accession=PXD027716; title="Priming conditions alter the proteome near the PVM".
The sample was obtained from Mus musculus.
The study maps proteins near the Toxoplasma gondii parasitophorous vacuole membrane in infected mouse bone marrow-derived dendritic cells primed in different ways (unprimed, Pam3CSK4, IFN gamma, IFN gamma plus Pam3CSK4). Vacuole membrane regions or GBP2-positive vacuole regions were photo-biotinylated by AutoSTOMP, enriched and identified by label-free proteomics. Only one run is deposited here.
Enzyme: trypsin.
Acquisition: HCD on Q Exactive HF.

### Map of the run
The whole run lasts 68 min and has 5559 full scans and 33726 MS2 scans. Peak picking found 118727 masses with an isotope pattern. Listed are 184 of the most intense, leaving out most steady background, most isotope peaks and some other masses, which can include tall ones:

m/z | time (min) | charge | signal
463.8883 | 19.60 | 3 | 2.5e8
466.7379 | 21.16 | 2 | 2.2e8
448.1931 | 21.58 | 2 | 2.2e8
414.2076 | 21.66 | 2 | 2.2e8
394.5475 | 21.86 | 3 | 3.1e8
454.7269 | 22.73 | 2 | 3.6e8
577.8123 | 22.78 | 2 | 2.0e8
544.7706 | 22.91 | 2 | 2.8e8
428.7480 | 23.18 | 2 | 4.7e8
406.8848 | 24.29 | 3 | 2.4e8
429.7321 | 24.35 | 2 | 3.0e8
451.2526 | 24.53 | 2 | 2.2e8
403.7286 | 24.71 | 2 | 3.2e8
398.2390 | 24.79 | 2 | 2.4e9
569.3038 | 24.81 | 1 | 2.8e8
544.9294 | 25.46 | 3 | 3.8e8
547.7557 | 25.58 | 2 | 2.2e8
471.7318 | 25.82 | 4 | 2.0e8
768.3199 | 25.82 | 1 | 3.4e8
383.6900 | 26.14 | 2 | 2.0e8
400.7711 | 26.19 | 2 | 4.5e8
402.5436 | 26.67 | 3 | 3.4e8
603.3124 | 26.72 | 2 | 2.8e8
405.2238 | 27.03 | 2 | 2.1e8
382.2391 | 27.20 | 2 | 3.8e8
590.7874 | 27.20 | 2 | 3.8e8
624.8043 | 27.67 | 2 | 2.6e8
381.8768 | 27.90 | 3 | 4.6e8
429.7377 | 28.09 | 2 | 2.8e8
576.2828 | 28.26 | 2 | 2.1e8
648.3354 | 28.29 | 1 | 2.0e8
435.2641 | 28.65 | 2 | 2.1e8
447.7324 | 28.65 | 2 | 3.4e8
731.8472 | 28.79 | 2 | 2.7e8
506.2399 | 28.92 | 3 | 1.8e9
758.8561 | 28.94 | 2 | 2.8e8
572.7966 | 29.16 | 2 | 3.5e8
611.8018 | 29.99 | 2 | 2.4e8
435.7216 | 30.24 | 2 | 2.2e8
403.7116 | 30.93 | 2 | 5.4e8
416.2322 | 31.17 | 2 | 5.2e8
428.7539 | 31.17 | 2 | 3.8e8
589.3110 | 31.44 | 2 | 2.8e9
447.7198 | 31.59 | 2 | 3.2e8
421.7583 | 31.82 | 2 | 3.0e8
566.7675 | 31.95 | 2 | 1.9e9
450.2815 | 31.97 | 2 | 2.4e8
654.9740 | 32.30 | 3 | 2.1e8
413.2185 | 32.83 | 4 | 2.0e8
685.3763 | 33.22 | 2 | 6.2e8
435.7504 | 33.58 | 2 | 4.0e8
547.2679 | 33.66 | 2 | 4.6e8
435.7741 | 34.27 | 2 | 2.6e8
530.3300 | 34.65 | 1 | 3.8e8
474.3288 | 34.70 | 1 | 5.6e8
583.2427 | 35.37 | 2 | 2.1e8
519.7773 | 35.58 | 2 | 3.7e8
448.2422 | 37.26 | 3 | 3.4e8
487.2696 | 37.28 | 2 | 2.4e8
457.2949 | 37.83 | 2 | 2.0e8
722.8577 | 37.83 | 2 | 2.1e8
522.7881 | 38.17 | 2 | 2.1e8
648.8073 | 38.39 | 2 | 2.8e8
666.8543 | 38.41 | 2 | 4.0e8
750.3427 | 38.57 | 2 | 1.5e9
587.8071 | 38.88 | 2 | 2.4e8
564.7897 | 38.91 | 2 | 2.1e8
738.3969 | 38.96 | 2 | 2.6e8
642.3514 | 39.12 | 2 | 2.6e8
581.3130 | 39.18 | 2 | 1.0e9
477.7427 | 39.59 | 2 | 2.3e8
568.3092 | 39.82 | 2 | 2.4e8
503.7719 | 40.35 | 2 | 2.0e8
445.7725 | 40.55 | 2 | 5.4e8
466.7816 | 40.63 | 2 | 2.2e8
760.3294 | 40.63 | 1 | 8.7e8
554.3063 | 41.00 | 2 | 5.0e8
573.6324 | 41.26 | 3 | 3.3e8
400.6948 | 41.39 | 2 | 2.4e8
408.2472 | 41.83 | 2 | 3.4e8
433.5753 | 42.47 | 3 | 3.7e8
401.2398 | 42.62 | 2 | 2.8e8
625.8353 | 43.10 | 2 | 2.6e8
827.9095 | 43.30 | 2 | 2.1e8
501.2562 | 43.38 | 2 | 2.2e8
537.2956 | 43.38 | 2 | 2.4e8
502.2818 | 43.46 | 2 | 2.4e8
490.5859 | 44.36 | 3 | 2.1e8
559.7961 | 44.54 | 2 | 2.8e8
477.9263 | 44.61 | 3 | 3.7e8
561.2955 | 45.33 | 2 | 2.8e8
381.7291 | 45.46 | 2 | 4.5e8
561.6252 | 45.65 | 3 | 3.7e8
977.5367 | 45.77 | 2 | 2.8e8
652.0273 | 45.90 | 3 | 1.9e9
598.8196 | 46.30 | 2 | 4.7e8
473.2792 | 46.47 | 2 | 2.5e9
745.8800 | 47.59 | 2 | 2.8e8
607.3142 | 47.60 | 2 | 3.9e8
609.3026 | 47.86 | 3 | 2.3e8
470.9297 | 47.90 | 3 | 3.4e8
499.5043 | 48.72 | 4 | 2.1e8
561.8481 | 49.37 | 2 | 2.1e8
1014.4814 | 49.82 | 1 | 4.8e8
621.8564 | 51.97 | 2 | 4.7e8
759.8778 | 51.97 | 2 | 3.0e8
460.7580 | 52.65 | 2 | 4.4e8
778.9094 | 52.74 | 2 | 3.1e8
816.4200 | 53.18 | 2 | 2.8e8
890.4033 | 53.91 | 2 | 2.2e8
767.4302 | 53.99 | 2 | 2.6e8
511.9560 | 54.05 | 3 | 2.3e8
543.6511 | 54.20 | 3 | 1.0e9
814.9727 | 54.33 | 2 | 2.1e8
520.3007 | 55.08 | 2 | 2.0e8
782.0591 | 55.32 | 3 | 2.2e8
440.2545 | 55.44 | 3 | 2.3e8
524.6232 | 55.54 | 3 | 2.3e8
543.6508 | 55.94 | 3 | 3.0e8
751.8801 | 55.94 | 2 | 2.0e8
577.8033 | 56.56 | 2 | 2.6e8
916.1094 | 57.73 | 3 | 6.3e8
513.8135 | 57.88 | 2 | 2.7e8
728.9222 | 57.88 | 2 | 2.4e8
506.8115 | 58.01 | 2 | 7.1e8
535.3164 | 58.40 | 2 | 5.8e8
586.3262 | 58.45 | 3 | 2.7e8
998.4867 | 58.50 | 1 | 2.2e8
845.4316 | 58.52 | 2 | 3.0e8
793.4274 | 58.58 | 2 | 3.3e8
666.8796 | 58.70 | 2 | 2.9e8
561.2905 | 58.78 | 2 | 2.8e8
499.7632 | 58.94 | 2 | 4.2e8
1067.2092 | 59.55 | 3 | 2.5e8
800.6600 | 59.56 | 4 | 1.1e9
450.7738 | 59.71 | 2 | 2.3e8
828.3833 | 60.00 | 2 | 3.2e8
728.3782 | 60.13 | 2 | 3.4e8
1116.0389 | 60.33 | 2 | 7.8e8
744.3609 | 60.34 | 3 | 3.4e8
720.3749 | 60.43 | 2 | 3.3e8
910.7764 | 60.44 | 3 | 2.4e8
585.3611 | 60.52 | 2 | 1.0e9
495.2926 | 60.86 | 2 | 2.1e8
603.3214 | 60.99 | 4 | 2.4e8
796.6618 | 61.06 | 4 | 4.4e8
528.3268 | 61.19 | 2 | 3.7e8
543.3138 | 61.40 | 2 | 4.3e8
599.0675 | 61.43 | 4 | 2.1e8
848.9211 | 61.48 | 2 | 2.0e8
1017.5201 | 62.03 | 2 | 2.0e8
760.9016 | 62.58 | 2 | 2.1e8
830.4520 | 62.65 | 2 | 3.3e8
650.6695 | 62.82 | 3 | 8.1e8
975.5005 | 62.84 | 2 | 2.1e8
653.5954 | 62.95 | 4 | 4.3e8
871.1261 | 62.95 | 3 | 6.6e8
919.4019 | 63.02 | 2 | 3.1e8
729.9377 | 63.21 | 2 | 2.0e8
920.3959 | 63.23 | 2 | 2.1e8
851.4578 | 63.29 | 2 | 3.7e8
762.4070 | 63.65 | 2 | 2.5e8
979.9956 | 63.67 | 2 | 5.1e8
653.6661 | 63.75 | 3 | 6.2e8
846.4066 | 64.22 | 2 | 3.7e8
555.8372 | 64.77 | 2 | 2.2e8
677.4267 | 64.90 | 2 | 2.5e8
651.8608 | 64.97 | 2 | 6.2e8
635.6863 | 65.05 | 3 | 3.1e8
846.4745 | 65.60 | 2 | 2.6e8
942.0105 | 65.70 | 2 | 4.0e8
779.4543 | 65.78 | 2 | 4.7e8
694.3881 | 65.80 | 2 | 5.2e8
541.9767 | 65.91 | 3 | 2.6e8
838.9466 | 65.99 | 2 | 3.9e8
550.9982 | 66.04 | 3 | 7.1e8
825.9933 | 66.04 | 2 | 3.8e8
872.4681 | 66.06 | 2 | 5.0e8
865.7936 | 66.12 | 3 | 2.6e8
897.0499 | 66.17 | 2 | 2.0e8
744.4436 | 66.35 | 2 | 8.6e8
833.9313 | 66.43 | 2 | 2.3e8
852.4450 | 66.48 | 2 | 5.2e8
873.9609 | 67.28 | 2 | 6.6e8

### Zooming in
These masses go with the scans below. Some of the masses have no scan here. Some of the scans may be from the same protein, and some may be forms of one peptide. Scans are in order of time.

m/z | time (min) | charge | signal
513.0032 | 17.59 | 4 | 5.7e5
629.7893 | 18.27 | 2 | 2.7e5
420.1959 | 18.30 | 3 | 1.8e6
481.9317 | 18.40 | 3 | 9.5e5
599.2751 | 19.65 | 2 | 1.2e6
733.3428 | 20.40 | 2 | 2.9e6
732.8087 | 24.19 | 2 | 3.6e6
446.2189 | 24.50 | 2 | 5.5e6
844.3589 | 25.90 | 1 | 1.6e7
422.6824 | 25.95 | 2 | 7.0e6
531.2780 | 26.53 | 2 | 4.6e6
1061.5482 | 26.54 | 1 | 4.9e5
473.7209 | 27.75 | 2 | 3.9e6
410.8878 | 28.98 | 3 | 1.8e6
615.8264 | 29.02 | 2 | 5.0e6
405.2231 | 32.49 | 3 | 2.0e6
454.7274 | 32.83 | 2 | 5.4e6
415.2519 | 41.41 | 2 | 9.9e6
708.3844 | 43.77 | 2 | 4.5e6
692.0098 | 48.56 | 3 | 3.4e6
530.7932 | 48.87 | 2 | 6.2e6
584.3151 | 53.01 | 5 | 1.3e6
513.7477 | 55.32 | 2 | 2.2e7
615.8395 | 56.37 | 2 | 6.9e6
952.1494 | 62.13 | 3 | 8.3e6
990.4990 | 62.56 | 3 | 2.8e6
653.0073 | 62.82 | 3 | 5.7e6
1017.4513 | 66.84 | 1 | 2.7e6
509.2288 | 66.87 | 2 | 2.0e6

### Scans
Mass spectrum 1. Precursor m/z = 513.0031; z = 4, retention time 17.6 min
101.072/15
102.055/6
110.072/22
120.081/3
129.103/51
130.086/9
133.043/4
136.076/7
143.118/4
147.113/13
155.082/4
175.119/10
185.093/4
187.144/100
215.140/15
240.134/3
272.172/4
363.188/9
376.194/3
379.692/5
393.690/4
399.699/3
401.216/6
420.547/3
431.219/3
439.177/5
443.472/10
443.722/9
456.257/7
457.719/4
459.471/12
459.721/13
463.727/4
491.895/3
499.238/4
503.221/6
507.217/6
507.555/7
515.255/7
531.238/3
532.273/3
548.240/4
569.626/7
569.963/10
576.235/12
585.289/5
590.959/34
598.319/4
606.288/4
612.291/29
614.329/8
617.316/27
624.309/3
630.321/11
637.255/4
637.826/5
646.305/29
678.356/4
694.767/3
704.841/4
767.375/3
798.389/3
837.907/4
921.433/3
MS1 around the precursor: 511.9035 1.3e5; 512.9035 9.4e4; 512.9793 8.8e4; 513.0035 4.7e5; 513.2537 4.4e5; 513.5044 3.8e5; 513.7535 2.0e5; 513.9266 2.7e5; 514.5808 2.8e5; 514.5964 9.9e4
Best candidate: TLPGM(+15.99)HHPIQM(+15.99)KPADSEK (confidence 0.90)
Peak labels:
101.072	immonium Q
102.055	immonium E
110.072	immonium H
129.103	y1-H2O
130.086	y1-NH3
147.113	y1
187.144	a2
215.140	b2
363.188	y3
420.547	y11 3+
439.177	int. PGM(+15.99)H
459.471	y16 4+
459.721	y16 4+ isotope
531.238	y5-H2O
576.235	int. PGM(+15.99)HH
598.319	y11-CH4SO 2+
612.291	y16 3+
630.321	y11 2+
646.305	y6
767.375	y13 2+
921.433	y8

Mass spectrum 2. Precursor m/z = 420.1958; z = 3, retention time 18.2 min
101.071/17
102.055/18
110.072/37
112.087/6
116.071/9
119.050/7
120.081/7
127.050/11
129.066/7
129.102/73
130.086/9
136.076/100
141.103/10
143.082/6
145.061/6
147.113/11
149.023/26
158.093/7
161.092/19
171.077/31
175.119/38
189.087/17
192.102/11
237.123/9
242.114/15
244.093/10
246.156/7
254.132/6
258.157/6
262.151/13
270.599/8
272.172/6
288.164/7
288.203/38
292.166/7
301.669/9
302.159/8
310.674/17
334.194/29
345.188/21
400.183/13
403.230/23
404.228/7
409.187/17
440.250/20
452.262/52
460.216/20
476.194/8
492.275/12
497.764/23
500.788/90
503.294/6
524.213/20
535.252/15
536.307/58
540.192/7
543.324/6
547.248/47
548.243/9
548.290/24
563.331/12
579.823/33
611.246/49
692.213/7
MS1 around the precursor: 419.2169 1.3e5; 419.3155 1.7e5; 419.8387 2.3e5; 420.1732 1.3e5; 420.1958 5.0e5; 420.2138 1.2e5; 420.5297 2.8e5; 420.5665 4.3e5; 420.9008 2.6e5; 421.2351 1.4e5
Best candidate: YKNELSDM(+15.99)SR (confidence 0.99)
Peak labels:
102.055	immonium E
112.087	immonium R-NH3
136.076	immonium Y
158.093	y1-NH3
175.119	y1
262.151	y2
292.166	b2
345.188	y3-CH4SO
409.187	y3
460.216	y4-CH4SO
524.213	y4
535.252	b4
547.248	y5-CH4SO
611.246	y5

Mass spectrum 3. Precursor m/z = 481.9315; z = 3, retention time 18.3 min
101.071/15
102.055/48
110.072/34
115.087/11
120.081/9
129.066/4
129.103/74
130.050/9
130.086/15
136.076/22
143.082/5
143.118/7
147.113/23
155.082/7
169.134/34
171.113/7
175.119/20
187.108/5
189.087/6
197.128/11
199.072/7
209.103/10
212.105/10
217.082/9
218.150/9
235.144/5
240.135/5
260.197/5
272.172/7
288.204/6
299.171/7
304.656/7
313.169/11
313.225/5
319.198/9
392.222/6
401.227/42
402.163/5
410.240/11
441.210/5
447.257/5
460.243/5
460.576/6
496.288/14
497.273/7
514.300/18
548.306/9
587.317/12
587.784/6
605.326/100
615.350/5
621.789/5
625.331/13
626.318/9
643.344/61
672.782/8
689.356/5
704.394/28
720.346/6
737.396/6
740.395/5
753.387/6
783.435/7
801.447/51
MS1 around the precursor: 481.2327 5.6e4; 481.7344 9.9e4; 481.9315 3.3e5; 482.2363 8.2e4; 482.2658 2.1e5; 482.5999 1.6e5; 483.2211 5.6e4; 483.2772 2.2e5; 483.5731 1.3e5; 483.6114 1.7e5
Best candidate: KLANSEPVGTQTAK (confidence 0.99)
Peak labels:
101.071	immonium Q
102.055	immonium E
129.103	y1-H2O
130.086	y1-NH3
147.113	y1
169.134	int. PV-CO
189.087	int. SE-CO
197.128	int. PV
199.072	int. SE-H2O
217.082	int. SE
218.150	y2
299.171	int. LAN
313.169	b6-H2O 2+
313.225	b3
319.198	y3
392.222	y8-H2O 2+
401.227	y8 2+
402.163	int. ANSE
410.240	b4-NH3
447.257	y4
496.288	b5-H2O
497.273	b5-NH3
514.300	b5
548.306	y5
587.317	y6-H2O
605.326	y6
615.350	a6
625.331	b6-H2O
626.318	b6-NH3
643.344	b6
704.394	y7
740.395	b7
783.435	y8-H2O
801.447	y8

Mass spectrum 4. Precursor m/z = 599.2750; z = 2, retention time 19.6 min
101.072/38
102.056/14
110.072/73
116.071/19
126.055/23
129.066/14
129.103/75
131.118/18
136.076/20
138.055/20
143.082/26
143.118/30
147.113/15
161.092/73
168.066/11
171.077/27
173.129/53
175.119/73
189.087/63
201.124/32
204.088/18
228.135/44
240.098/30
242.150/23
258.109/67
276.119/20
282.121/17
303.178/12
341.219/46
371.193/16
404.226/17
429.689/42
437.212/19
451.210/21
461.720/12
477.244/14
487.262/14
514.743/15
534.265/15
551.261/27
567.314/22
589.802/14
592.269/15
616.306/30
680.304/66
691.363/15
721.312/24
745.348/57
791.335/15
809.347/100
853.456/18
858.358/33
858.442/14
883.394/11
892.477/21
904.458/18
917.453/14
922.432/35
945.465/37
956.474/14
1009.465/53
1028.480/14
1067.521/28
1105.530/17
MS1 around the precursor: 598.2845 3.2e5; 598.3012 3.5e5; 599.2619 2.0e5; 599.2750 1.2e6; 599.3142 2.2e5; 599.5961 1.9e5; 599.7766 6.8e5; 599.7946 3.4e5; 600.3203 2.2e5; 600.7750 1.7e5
Best candidate: TSSLEEM(+15.99)TQR (confidence 0.99)
Peak labels:
101.072	immonium Q
102.056	immonium E
161.092	a2
171.077	b2-H2O
175.119	y1
189.087	b2
258.109	b3-H2O
276.119	b3
303.178	y2
371.193	b4-H2O
404.226	y3
461.720	y7 2+
487.262	y4-CH4SO
551.261	y4
616.306	y5-CH4SO
680.304	y5
745.348	y6-CH4SO
791.335	y6-H2O
809.347	y6
922.432	y7
945.465	y8-CH4SO
1009.465	y8

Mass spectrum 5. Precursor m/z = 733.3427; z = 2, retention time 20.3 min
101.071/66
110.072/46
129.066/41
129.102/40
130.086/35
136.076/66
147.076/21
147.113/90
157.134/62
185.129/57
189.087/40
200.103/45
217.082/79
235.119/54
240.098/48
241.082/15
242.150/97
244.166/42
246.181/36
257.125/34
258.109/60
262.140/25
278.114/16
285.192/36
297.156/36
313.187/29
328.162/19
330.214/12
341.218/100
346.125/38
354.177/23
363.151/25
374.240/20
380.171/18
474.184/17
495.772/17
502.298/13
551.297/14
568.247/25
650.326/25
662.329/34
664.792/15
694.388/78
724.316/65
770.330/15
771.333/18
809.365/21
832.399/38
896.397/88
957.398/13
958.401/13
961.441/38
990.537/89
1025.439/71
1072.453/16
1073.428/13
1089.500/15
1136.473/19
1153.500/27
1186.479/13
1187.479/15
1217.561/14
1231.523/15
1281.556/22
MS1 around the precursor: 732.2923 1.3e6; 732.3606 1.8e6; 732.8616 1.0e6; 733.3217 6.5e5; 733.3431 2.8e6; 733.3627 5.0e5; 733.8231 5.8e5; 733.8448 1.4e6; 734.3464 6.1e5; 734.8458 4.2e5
Best candidate: LAGAQESM(+15.99)C(+57.02)QQVK (confidence 0.99)
Peak labels:
101.071	immonium Q
129.102	y1-H2O
130.086	y1-NH3
147.113	y1
157.134	a2
185.129	b2
200.103	int. AGA
242.150	b3
246.181	y2
257.125	int. GAQ
285.192	a4
313.187	b4
328.162	int. AGAQ
374.240	y3
502.298	y4
568.247	y9-H2O 2+
662.329	y5
809.365	y6
832.399	y7-CH4SO
896.397	y7
961.441	y8-CH4SO
1025.439	y8
1089.500	y9-CH4SO
1136.473	y9-NH3
1153.500	y9
1217.561	y11-CH4SO
1281.556	y11
Likely interfering peptide: SEEQPAQPQQPPK/2 at m/z 732.36, with b2 217.082, y2 244.166, y3 341.218, b3 346.125, b4 474.184, y6 694.388, b7 770.330, y9 990.537

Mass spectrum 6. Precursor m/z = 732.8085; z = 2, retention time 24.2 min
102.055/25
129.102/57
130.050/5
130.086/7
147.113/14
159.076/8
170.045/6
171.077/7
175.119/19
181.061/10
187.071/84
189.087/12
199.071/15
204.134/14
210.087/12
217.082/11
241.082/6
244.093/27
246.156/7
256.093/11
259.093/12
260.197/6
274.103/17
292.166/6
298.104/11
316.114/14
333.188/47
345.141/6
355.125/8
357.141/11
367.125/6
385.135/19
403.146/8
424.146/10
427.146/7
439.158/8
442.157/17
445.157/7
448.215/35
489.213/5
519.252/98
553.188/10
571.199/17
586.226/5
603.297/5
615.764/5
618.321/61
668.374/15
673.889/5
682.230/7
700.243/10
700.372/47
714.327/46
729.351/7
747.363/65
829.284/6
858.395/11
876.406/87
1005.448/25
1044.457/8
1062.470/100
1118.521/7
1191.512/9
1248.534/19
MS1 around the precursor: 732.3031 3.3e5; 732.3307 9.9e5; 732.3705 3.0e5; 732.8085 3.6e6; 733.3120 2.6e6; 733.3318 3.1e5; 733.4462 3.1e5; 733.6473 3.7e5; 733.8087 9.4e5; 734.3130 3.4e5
Best candidate: ESGEGEEEVADSAR (confidence 0.99)
Peak labels:
102.055	a1
159.076	int. SA
175.119	y1
187.071	int. GE
189.087	a2
199.071	b2-H2O
217.082	b2
241.082	int. EE-H2O
244.093	int. GEG
246.156	y2
256.093	b3-H2O
259.093	int. EE
274.103	b3
298.104	int. EGE-H2O
316.114	int. EGE
333.188	y3
345.141	int. ADSA
385.135	b4-H2O
403.146	b4
442.157	b5-H2O
445.157	int. EGEE
448.215	y4
519.252	y5
571.199	b6-H2O
615.764	y12-H2O 2+
618.321	y6
700.243	b7-H2O
729.351	y7-H2O
747.363	y7
829.284	b8-H2O
858.395	y8-H2O
876.406	y8
1005.448	y9
1044.457	y10-H2O
1062.470	y10
1191.512	y11
1248.534	y12

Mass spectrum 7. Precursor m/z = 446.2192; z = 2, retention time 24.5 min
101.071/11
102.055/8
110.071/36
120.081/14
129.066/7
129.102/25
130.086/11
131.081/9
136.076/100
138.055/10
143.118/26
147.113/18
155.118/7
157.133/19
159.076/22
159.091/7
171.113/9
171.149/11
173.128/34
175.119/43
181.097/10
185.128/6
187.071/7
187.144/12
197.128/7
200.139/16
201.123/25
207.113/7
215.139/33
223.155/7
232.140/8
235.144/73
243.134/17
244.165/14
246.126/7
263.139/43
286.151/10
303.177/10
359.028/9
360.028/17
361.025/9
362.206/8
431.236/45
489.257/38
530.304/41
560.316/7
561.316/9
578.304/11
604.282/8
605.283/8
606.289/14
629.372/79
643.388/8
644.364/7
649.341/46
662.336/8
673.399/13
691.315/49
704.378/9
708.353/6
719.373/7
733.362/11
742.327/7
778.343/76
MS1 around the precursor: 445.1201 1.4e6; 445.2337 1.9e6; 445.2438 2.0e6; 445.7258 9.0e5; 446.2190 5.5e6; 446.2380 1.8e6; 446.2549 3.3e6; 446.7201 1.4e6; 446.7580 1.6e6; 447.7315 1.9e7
Best candidate: ISSDWQR (confidence 0.99)
Peak labels:
101.071	immonium Q
159.091	immonium W
173.128	a2
175.119	y1
201.123	b2
286.151	y2-NH3
303.177	y2
489.257	y3
604.282	y4
691.315	y5
778.343	y6
Likely interfering peptide: YVVVGAQR/2 at m/z 446.26, with b2 263.139, b3 362.206, y4 431.236, y5 530.304, y6 629.372

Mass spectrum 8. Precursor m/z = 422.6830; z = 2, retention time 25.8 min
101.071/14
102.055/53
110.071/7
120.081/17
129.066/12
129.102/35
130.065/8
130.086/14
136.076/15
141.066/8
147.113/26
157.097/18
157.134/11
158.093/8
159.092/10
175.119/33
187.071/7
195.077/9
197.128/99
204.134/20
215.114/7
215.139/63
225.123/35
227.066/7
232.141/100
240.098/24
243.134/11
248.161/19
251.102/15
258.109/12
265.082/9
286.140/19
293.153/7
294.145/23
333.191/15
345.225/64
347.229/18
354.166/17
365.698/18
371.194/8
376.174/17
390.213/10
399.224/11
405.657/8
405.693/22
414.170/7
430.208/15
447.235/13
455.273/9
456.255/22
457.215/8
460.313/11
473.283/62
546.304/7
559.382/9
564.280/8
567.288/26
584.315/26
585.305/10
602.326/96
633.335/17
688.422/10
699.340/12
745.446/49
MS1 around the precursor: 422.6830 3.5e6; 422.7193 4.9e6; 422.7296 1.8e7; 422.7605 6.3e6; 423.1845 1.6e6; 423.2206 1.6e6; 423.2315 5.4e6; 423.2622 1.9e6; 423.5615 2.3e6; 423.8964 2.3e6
Best candidate: (-17.03)-QDNNWGK (confidence 0.90)
Peak labels:
101.071	immonium Q
129.102	y1-H2O
130.086	y1-NH3
147.113	y1
159.092	immonium W
204.134	y2
227.066	b2
390.213	y3
414.170	p-NH3 2+

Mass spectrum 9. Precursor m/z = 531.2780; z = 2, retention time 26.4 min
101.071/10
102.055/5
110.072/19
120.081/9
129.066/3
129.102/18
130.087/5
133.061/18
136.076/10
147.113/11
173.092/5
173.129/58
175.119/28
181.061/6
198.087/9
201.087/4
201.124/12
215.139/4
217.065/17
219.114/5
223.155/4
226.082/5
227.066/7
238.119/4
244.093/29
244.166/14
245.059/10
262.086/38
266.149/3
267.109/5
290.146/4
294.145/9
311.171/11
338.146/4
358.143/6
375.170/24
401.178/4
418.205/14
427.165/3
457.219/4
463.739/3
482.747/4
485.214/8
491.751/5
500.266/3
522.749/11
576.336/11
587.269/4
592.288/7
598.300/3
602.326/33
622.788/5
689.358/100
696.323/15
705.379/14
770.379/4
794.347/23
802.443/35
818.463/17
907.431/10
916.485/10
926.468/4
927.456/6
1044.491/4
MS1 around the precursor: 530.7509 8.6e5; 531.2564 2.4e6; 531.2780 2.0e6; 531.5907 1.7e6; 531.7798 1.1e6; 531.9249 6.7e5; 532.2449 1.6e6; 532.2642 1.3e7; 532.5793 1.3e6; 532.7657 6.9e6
Best candidate: DQLESTQIK (confidence 0.90)
Peak labels:
101.071	immonium Q
102.055	immonium E
129.102	y1-H2O
130.087	y1-NH3
147.113	y1
226.082	b2-H2O
227.066	b2-NH3
244.093	b2
576.336	y5
705.379	y6
818.463	y7
Likely interfering peptide: M(+15.99)NLSAIQDR/2 at m/z 532.26, with y1 175.119, b2 262.086, y2 290.146, b3 375.170, y3 418.205, y5 602.326, y6 689.358, y7 802.443, y8 916.485

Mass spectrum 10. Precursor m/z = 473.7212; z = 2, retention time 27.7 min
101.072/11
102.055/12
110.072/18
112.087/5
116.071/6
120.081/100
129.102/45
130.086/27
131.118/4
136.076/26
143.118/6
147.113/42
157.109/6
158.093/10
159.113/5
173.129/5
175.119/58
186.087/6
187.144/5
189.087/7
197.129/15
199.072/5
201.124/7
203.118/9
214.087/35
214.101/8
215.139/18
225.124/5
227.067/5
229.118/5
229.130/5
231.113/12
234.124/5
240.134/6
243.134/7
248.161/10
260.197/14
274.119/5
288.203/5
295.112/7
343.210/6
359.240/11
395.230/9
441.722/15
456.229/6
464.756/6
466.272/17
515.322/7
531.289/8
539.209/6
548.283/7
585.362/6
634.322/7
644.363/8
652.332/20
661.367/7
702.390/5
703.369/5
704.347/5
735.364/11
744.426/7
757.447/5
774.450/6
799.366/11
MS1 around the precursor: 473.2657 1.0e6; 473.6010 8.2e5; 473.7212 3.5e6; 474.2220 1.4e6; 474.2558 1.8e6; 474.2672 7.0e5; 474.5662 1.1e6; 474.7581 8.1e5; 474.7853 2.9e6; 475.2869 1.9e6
Best candidate: FM(+15.99)EQFTK (confidence 0.99)
Peak labels:
101.072	immonium Q
102.055	immonium E
120.081	immonium F
129.102	y1-H2O
130.086	y1-NH3
147.113	y1
231.113	b2-CH4SO
248.161	y2
295.112	b2
395.230	y3
441.722	p-CH4SO 2+
634.322	y5-H2O
652.332	y5
735.364	y6-CH4SO
799.366	y6

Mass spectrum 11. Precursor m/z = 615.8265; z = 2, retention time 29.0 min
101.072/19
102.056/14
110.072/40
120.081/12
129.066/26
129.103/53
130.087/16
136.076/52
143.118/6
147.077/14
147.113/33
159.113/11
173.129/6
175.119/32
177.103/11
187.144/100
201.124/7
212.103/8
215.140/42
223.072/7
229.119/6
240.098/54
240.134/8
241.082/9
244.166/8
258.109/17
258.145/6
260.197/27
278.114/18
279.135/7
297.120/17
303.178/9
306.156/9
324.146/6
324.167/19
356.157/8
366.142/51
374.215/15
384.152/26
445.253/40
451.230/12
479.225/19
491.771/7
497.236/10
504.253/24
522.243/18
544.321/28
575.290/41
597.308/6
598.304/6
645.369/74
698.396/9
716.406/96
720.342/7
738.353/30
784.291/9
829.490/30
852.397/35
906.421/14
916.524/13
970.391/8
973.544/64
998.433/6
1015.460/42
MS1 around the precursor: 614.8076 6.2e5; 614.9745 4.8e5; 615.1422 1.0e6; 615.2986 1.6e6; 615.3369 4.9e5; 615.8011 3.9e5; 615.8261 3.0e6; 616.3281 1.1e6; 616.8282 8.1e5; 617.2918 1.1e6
Best candidate: EQGSLATVAAQR (confidence 0.99)
Peak labels:
101.072	immonium Q
102.056	a1
175.119	y1
240.098	b2-H2O
240.134	int. GSL-H2O
241.082	b2-NH3
258.109	b2
258.145	int. GSL
297.120	b3-H2O
303.178	y2
374.215	y3
384.152	b4-H2O
445.253	y4
497.236	b5-H2O
544.321	y5
645.369	y6
698.396	y7-H2O
716.406	y7
829.490	y8
916.524	y9
973.544	y10

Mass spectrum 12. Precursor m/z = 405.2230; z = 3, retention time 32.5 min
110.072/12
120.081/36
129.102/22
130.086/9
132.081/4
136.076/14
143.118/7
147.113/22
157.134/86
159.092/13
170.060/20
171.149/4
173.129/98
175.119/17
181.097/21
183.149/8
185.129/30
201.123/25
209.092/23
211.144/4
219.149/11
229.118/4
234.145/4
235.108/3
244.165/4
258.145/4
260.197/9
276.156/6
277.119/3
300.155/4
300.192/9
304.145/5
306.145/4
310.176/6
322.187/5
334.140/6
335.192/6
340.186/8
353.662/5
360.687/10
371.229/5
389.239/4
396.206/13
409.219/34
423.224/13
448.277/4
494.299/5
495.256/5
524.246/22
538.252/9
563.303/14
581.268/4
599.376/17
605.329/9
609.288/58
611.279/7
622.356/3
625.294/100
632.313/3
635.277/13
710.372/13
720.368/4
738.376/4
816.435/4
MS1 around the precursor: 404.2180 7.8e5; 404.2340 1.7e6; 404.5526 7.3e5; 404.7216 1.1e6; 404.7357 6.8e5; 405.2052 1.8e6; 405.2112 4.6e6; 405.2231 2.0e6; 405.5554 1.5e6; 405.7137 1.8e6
Best candidate: TTTASPRTPGPK (confidence 0.90)
Peak labels:
129.102	y1-H2O
130.086	y1-NH3
147.113	y1
244.165	y2
276.156	a3
304.145	b3
816.435	b8

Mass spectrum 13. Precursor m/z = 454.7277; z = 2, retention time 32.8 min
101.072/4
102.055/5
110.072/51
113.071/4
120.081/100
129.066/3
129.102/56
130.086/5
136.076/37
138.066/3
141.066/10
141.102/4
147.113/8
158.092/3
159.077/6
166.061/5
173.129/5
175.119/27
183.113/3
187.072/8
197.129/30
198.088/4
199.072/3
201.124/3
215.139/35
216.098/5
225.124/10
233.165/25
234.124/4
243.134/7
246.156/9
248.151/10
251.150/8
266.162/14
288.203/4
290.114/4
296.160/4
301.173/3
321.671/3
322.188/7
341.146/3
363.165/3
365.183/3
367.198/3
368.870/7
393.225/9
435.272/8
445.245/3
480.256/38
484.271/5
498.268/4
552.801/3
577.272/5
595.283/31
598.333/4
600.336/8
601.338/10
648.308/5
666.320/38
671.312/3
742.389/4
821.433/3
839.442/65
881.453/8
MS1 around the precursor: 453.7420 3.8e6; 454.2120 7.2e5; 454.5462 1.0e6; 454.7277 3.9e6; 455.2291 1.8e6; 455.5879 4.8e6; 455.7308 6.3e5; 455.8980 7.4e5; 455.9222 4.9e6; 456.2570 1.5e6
Best candidate: ELADSFAR (confidence 0.99)
Peak labels:
102.055	a1
120.081	immonium F
158.092	y1-NH3
159.077	int. AD-CO
175.119	y1
187.072	int. AD
215.139	a2
225.124	b2-H2O
243.134	b2
246.156	y2
296.160	b3-H2O
393.225	y3
480.256	y4
577.272	y5-H2O
595.283	y5
648.308	y6-H2O
666.320	y6
Likely interfering peptide: FIHKPGSYIFR/3 at m/z 455.59, with y2 322.188, y3 435.272, y4 598.333, y6 742.389, y7 839.442

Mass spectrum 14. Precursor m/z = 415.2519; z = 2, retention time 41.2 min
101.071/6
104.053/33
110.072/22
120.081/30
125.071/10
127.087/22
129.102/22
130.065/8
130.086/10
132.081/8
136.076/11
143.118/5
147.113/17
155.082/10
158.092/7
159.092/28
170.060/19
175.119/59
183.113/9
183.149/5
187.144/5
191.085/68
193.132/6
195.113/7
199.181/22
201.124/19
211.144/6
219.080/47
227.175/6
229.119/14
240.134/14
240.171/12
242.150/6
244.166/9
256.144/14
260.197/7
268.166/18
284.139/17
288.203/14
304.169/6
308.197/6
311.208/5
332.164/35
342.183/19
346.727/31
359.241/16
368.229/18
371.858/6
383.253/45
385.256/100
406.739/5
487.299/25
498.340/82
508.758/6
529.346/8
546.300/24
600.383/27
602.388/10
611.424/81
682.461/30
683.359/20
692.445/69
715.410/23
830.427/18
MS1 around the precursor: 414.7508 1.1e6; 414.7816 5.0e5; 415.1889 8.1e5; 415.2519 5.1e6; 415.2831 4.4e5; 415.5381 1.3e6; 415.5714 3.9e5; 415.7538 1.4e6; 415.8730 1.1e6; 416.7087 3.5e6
Best candidate: M(+15.99)ALLPLR (confidence 0.99)
Peak labels:
104.053	immonium M
155.082	b2-CH4SO
158.092	y1-NH3
175.119	y1
183.149	int. LP-CO
191.085	a2
199.181	int. LL-CO
211.144	int. LP
219.080	b2
227.175	int. LL
268.166	b3-CH4SO
288.203	y2
304.169	a3
332.164	b3
368.229	y3-NH3
383.253	p-CH4SO 2+
385.256	y3
406.739	p-NH3 2+
498.340	y4
611.424	y5
682.461	y6

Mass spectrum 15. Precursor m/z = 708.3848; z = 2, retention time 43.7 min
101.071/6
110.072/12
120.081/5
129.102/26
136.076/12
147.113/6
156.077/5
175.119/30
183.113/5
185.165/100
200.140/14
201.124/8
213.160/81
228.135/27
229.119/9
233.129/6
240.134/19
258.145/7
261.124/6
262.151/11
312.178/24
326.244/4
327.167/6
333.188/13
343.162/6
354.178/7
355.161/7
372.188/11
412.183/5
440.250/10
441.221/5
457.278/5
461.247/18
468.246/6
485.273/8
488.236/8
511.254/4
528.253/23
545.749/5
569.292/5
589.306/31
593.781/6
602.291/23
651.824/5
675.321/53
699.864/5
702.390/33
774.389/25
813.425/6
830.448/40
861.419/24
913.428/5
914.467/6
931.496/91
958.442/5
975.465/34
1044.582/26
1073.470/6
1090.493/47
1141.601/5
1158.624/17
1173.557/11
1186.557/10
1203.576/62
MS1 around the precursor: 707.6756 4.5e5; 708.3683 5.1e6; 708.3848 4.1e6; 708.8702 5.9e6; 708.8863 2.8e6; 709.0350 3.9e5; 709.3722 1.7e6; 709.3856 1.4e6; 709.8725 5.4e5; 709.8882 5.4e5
Best candidate: GSLNLTQLQQASR (confidence 0.99)
Peak labels:
101.071	immonium Q
175.119	y1
240.134	b3-H2O
258.145	b3
262.151	y2
333.188	y3
354.178	b4-H2O
355.161	b4-NH3
372.188	b4
457.278	a5
461.247	y4
468.246	b5-NH3
485.273	b5
569.292	b6-NH3
589.306	y5
702.390	y6
813.425	y7-NH3
830.448	y7
914.467	y8-NH3
931.496	y8
1044.582	y9
1141.601	y10-NH3
1158.624	y10
Likely interfering peptide: IVLDNSVFSEHR/2 at m/z 708.37, with b2 213.160, y2 312.178, b3 326.244, y3 441.221, y4 528.253, y5 675.321, y6 774.389, y7 861.419, y8 975.465, y9 1090.493, y10 1203.576

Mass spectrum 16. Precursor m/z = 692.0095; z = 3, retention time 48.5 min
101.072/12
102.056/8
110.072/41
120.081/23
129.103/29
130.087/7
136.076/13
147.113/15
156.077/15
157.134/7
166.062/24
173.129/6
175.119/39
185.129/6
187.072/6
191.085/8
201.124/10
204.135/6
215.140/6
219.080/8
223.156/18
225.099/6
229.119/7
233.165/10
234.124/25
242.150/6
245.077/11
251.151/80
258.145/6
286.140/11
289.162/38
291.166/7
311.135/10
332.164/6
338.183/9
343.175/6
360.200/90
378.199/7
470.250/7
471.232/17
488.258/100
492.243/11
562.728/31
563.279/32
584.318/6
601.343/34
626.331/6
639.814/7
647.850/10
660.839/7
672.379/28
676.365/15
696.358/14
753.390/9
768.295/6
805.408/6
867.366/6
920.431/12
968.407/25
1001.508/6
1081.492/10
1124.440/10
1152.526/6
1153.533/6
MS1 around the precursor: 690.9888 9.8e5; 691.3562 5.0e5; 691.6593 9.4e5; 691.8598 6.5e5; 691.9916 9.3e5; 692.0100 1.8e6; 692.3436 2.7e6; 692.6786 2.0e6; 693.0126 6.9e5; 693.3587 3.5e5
Best candidate: LHSSSLQFTLHC(+47.98)ALQANR (confidence 0.90)
Peak labels:
101.072	immonium Q
110.072	immonium H
120.081	immonium F
157.134	int. AL-CO
173.129	int. SL-CO
175.119	y1
185.129	int. AL
201.124	int. SL
215.140	int. TL
223.156	a2
225.099	int. HS
242.150	int. LQ
251.151	b2
289.162	y2
338.183	b3
343.175	y3-NH3
360.200	y3
470.250	y4-H2O
471.232	y4-NH3
488.258	y4
584.318	y5-NH3
601.343	y5
626.331	b11 2+
672.379	y6
753.390	b7
1001.508	b9

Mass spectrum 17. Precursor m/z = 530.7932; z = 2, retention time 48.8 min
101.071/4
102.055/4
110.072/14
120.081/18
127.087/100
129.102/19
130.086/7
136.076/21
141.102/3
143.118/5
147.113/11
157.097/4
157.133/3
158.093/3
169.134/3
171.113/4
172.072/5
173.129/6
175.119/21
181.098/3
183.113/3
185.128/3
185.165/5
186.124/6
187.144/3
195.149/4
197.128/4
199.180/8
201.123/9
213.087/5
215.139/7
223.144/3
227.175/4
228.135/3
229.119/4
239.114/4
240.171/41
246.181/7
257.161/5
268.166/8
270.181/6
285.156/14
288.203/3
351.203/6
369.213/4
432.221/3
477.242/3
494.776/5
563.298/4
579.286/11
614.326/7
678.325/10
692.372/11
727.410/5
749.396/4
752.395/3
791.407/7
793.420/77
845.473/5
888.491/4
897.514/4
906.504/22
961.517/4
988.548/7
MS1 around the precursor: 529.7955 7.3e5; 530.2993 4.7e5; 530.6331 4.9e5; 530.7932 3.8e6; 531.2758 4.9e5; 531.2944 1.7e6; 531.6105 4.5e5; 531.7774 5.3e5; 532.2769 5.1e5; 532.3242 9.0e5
Best candidate: VGLLDLM(+15.99)QR (confidence 0.90)
Peak labels:
101.071	immonium Q
129.102	a2
157.097	b2
158.093	y1-NH3
175.119	y1
270.181	b3
563.298	y4
614.326	y5-CH4SO
678.325	y5
727.410	y6-CH4SO
791.407	y6
897.514	y8-CH4SO
961.517	y8

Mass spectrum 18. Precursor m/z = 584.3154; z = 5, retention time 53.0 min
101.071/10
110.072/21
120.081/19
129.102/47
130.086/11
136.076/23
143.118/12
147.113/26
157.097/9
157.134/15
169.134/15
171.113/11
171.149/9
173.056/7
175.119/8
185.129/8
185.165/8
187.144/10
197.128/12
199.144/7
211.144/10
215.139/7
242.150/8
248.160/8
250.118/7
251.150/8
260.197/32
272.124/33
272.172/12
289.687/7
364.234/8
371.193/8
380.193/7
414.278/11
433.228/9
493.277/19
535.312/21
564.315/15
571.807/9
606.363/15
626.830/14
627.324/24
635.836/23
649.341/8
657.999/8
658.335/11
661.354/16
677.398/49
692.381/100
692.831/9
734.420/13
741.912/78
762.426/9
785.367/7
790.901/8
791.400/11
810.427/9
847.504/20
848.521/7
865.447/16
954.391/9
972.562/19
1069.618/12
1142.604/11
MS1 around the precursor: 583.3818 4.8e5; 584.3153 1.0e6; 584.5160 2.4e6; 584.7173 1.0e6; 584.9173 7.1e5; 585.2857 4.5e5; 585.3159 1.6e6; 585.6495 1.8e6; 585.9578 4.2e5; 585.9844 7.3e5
Best candidate: ILHEIALGVNYLHNM(+15.99)NPPLLHHDLK (confidence 0.99)
Peak labels:
110.072	immonium H
129.102	y1-H2O
130.086	y1-NH3
136.076	immonium Y
147.113	y1
242.150	int. ALG
260.197	y2
364.234	b3
380.193	int. LHE
493.277	b4
535.312	y9 2+
606.363	b5
649.341	y5
657.999	y16 3+
658.335	y16 3+ isotope
677.398	b6
762.426	y6
791.400	y13 2+
847.504	b8
972.562	y8
1069.618	y9

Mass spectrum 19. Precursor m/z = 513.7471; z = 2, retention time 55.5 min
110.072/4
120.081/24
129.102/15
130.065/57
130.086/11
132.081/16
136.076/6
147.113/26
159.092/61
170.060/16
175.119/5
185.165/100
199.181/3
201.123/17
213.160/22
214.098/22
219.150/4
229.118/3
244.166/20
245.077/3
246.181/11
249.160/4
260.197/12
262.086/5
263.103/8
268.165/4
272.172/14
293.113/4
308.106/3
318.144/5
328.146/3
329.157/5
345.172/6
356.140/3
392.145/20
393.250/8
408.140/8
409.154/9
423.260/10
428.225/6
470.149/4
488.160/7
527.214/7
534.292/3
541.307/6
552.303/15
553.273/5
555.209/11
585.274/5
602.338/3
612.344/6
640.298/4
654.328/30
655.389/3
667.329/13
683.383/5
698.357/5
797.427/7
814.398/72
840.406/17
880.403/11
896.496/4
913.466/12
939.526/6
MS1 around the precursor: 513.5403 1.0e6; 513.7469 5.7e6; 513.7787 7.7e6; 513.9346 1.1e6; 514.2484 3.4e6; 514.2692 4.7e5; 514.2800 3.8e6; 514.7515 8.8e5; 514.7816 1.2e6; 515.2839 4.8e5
Best candidate: WWTC(+57.02)FVK (confidence 0.99)
Peak labels:
120.081	immonium F
129.102	y1-H2O
130.086	y1-NH3
147.113	y1
159.092	immonium W
246.181	y2
345.172	a2
393.250	y3
409.154	int. TC(+57.02)F
654.328	y5
840.406	y6
Likely interfering peptide: DLGATWVVLGHSER/3 at m/z 513.94, with y1 175.119, b2 229.118, y5 585.274, y6 698.357, y7 797.427, y8 896.496

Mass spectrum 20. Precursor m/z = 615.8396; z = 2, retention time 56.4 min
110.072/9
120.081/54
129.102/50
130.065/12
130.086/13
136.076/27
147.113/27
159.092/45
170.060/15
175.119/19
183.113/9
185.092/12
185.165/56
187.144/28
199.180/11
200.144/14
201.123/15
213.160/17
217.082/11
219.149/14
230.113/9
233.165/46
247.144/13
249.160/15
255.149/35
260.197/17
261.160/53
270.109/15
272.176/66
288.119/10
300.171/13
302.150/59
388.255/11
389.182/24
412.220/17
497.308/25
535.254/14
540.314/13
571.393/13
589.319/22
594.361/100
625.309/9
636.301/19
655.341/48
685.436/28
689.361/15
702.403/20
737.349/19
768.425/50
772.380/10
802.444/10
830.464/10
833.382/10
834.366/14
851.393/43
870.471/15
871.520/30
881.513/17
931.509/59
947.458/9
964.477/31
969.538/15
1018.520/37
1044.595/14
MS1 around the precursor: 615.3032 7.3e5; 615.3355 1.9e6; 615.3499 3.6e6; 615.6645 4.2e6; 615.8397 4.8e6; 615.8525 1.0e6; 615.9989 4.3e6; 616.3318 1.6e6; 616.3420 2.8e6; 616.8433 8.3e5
Best candidate: WLTQIAELEK (confidence 0.98)
Peak labels:
129.102	y1-H2O
130.086	y1-NH3
147.113	y1
159.092	immonium W
272.176	a2
300.171	b2
589.319	y5
702.403	y6
830.464	y7
931.509	y8
1044.595	y9
Likely interfering peptide: DLKPSNLLLNTTC(+57.02)DLK/3 at m/z 615.66, with y2 260.197, y4 535.254, y5 636.301, b6 655.341, y6 737.349, b7 768.425, y7 851.393, b8 881.513, y8 964.477

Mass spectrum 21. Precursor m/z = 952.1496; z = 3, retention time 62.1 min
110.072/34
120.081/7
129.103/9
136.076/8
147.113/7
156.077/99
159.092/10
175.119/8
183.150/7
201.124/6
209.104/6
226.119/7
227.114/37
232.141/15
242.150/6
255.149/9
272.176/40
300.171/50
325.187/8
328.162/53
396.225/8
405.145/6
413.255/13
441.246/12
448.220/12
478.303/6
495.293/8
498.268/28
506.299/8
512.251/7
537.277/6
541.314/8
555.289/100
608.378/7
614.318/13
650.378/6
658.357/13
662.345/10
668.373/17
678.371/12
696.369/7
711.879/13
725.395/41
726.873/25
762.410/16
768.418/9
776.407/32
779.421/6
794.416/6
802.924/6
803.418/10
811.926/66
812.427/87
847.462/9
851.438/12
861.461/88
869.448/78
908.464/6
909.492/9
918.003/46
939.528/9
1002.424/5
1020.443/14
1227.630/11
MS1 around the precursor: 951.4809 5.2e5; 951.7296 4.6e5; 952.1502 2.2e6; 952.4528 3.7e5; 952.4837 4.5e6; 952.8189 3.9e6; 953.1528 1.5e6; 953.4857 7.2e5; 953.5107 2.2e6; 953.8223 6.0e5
Best candidate: unknown

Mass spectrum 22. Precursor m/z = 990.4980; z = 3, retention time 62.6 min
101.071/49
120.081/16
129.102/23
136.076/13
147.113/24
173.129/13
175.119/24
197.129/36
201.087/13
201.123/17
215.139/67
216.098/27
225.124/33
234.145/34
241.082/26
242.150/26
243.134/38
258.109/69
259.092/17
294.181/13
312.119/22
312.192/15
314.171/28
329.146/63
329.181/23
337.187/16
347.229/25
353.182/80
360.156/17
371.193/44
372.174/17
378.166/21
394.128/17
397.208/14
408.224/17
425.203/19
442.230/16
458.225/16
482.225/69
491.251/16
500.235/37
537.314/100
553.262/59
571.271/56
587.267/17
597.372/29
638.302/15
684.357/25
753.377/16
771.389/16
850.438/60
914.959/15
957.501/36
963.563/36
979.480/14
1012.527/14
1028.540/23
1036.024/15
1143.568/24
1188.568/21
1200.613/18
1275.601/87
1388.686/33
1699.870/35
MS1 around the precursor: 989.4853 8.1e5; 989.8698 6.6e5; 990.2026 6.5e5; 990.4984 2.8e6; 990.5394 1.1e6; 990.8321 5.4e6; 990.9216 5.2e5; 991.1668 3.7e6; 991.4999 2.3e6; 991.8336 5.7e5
Best candidate: EIQEALSQLEEPTLISC(+57.02)AGSTDHLLSK (confidence 0.99)
Peak labels:
101.071	immonium Q
129.102	y1-H2O
147.113	y1
173.129	int. LS-CO
201.087	int. EA
201.123	int. LS
215.139	a2
216.098	int. SQ
225.124	b2-H2O
234.145	y2
241.082	int. EE-H2O
242.150	int. IQ
243.134	b2
258.109	int. QE
259.092	int. EE
294.181	int. PTL-H2O
312.192	int. PTL
314.171	int. EAL
329.146	int. QEA
329.181	int. LSQ
347.229	y3
353.182	b3-H2O
371.193	b3
372.174	int. LEE
442.230	y8-NH3 2+
458.225	int. SQLE
482.225	b4-H2O
500.235	b4
553.262	b5-H2O
571.271	b5
597.372	y5
638.302	y12 2+
684.357	b6
753.377	b7-H2O
771.389	b7
850.438	y16 2+
914.959	y17 2+
957.501	y9
979.480	y18 2+
1012.527	b9
1028.540	y10
1036.024	y19 2+
1143.568	y21 2+
1188.568	y11
1275.601	y12
1388.686	y13
1699.870	y16

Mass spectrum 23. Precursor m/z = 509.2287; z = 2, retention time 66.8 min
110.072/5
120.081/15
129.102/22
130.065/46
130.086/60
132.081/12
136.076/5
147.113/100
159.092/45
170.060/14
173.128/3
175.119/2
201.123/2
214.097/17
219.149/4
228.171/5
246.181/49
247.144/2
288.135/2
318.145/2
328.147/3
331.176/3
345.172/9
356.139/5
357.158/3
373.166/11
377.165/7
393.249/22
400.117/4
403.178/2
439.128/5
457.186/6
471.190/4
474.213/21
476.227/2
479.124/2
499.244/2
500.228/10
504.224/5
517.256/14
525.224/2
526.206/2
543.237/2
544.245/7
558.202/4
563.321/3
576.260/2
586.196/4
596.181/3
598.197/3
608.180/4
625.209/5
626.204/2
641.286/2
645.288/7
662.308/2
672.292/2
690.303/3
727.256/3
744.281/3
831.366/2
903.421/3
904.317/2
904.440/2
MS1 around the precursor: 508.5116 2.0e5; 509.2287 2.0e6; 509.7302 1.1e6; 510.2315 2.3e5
Relative to scan 19, the neutral mass is about 9.04 Da lighter. Shared peaks include scan 19's y1, y2 and y3. Moved by the same mass: scan 19's y5 to 645.288, y6 to 831.366.
Best candidate: WWTC(+47.98)FVK (confidence 0.90)
Peak labels:
120.081	immonium F
129.102	y1-H2O
130.086	y1-NH3
147.113	y1
159.092	immonium W
219.149	int. FV-CO
228.171	y2-H2O
246.181	y2
247.144	int. FV
288.135	int. WT
345.172	a2
373.166	b2
393.249	y3
400.117	int. TC(+47.98)F
439.128	int. WTC(+47.98)
474.213	b3
500.228	p-H2O 2+
544.245	y4
586.196	int. WTC(+47.98)F
625.209	b4
645.288	y5
831.366	y6

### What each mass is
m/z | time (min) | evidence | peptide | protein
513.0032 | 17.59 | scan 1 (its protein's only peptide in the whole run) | TLPGM(+15.99)HHPIQM(+15.99)KPADSEK | Celf2 (rests on one peptide)
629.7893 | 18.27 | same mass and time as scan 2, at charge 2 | YKNELSDM(+15.99)SR | Hip1
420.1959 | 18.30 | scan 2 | YKNELSDM(+15.99)SR | Hip1
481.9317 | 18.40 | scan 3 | KLANSEPVGTQTAK | Macf1
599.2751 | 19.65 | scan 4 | TSSLEEM(+15.99)TQR | Macf1
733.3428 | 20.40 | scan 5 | LAGAQESM(+15.99)C(+57.02)QQVK | Hip1
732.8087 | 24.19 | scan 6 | ESGEGEEEVADSAR | Lrrc47
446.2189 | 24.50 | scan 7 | ISSDWQR | Lrpprc
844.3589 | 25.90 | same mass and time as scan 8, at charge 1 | (-17.03)-QDNNWGK | Lgals3
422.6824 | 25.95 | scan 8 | (-17.03)-QDNNWGK | Lgals3
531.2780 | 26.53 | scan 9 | DQLESTQIK | Hip1
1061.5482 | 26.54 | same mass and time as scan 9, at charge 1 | DQLESTQIK | Hip1
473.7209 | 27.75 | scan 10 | FM(+15.99)EQFTK | Hip1
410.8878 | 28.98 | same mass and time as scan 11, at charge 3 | EQGSLATVAAQR | Hip1
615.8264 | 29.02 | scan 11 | EQGSLATVAAQR | Hip1
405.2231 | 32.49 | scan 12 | TTTASPRTPGPK | Macf1
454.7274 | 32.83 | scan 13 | ELADSFAR | Hip1
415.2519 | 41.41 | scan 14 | M(+15.99)ALLPLR | Arpc3
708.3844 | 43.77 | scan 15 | GSLNLTQLQQASR | Hip1
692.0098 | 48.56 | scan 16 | LHSSSLQFTLHC(+47.98)ALQANR | Lrpprc
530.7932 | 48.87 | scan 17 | VGLLDLM(+15.99)QR | Macf1
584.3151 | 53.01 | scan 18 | ILHEIALGVNYLHNM(+15.99)NPPLLHHDLK | Ripk2
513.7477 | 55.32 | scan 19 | WWTC(+57.02)FVK | Arpc3
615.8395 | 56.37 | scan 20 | WLTQIAELEK | Hip1
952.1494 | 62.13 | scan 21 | unknown | -
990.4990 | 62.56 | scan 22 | EIQEALSQLEEPTLISC(+57.02)AGSTDHLLSK | Hip1
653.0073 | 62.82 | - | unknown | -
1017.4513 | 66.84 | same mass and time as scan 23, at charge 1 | WWTC(+47.98)FVK | Arpc3
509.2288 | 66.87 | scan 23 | WWTC(+47.98)FVK | Arpc3

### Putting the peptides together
- Scans 2, 5, 9, 10, 11, 13, 15, 20 and 22: 9 peptides of Huntingtin-interacting protein 1 (Hip1, Q8VD75). These scans cover residues 117-126, 262-268, 512-519, 558-579, 588-609, 626-652 and 920-932 of its 1029 residues.
- Scans 3, 4, 12 and 17: 4 peptides of Microtubule-actin cross-linking factor 1, isoforms 1/2/3/4 (Macf1, Q9QXZ0). These scans cover residues 1713-1721, 4966-4975, 5434-5447 and 7342-7353 of its 7354 residues.
- Scans 7 and 16: 2 peptides of Leucine-rich PPR motif-containing protein, mitochondrial (Lrpprc, Q6PB66). These scans cover residues 401-418 and 966-972 of its 1392 residues.
- Scans 14, 19 and 23: 2 peptides of Actin-related protein 2/3 complex subunit 3 (Arpc3, Q9JM76). These scans cover residues 19-25 and 159-165 of its 178 residues.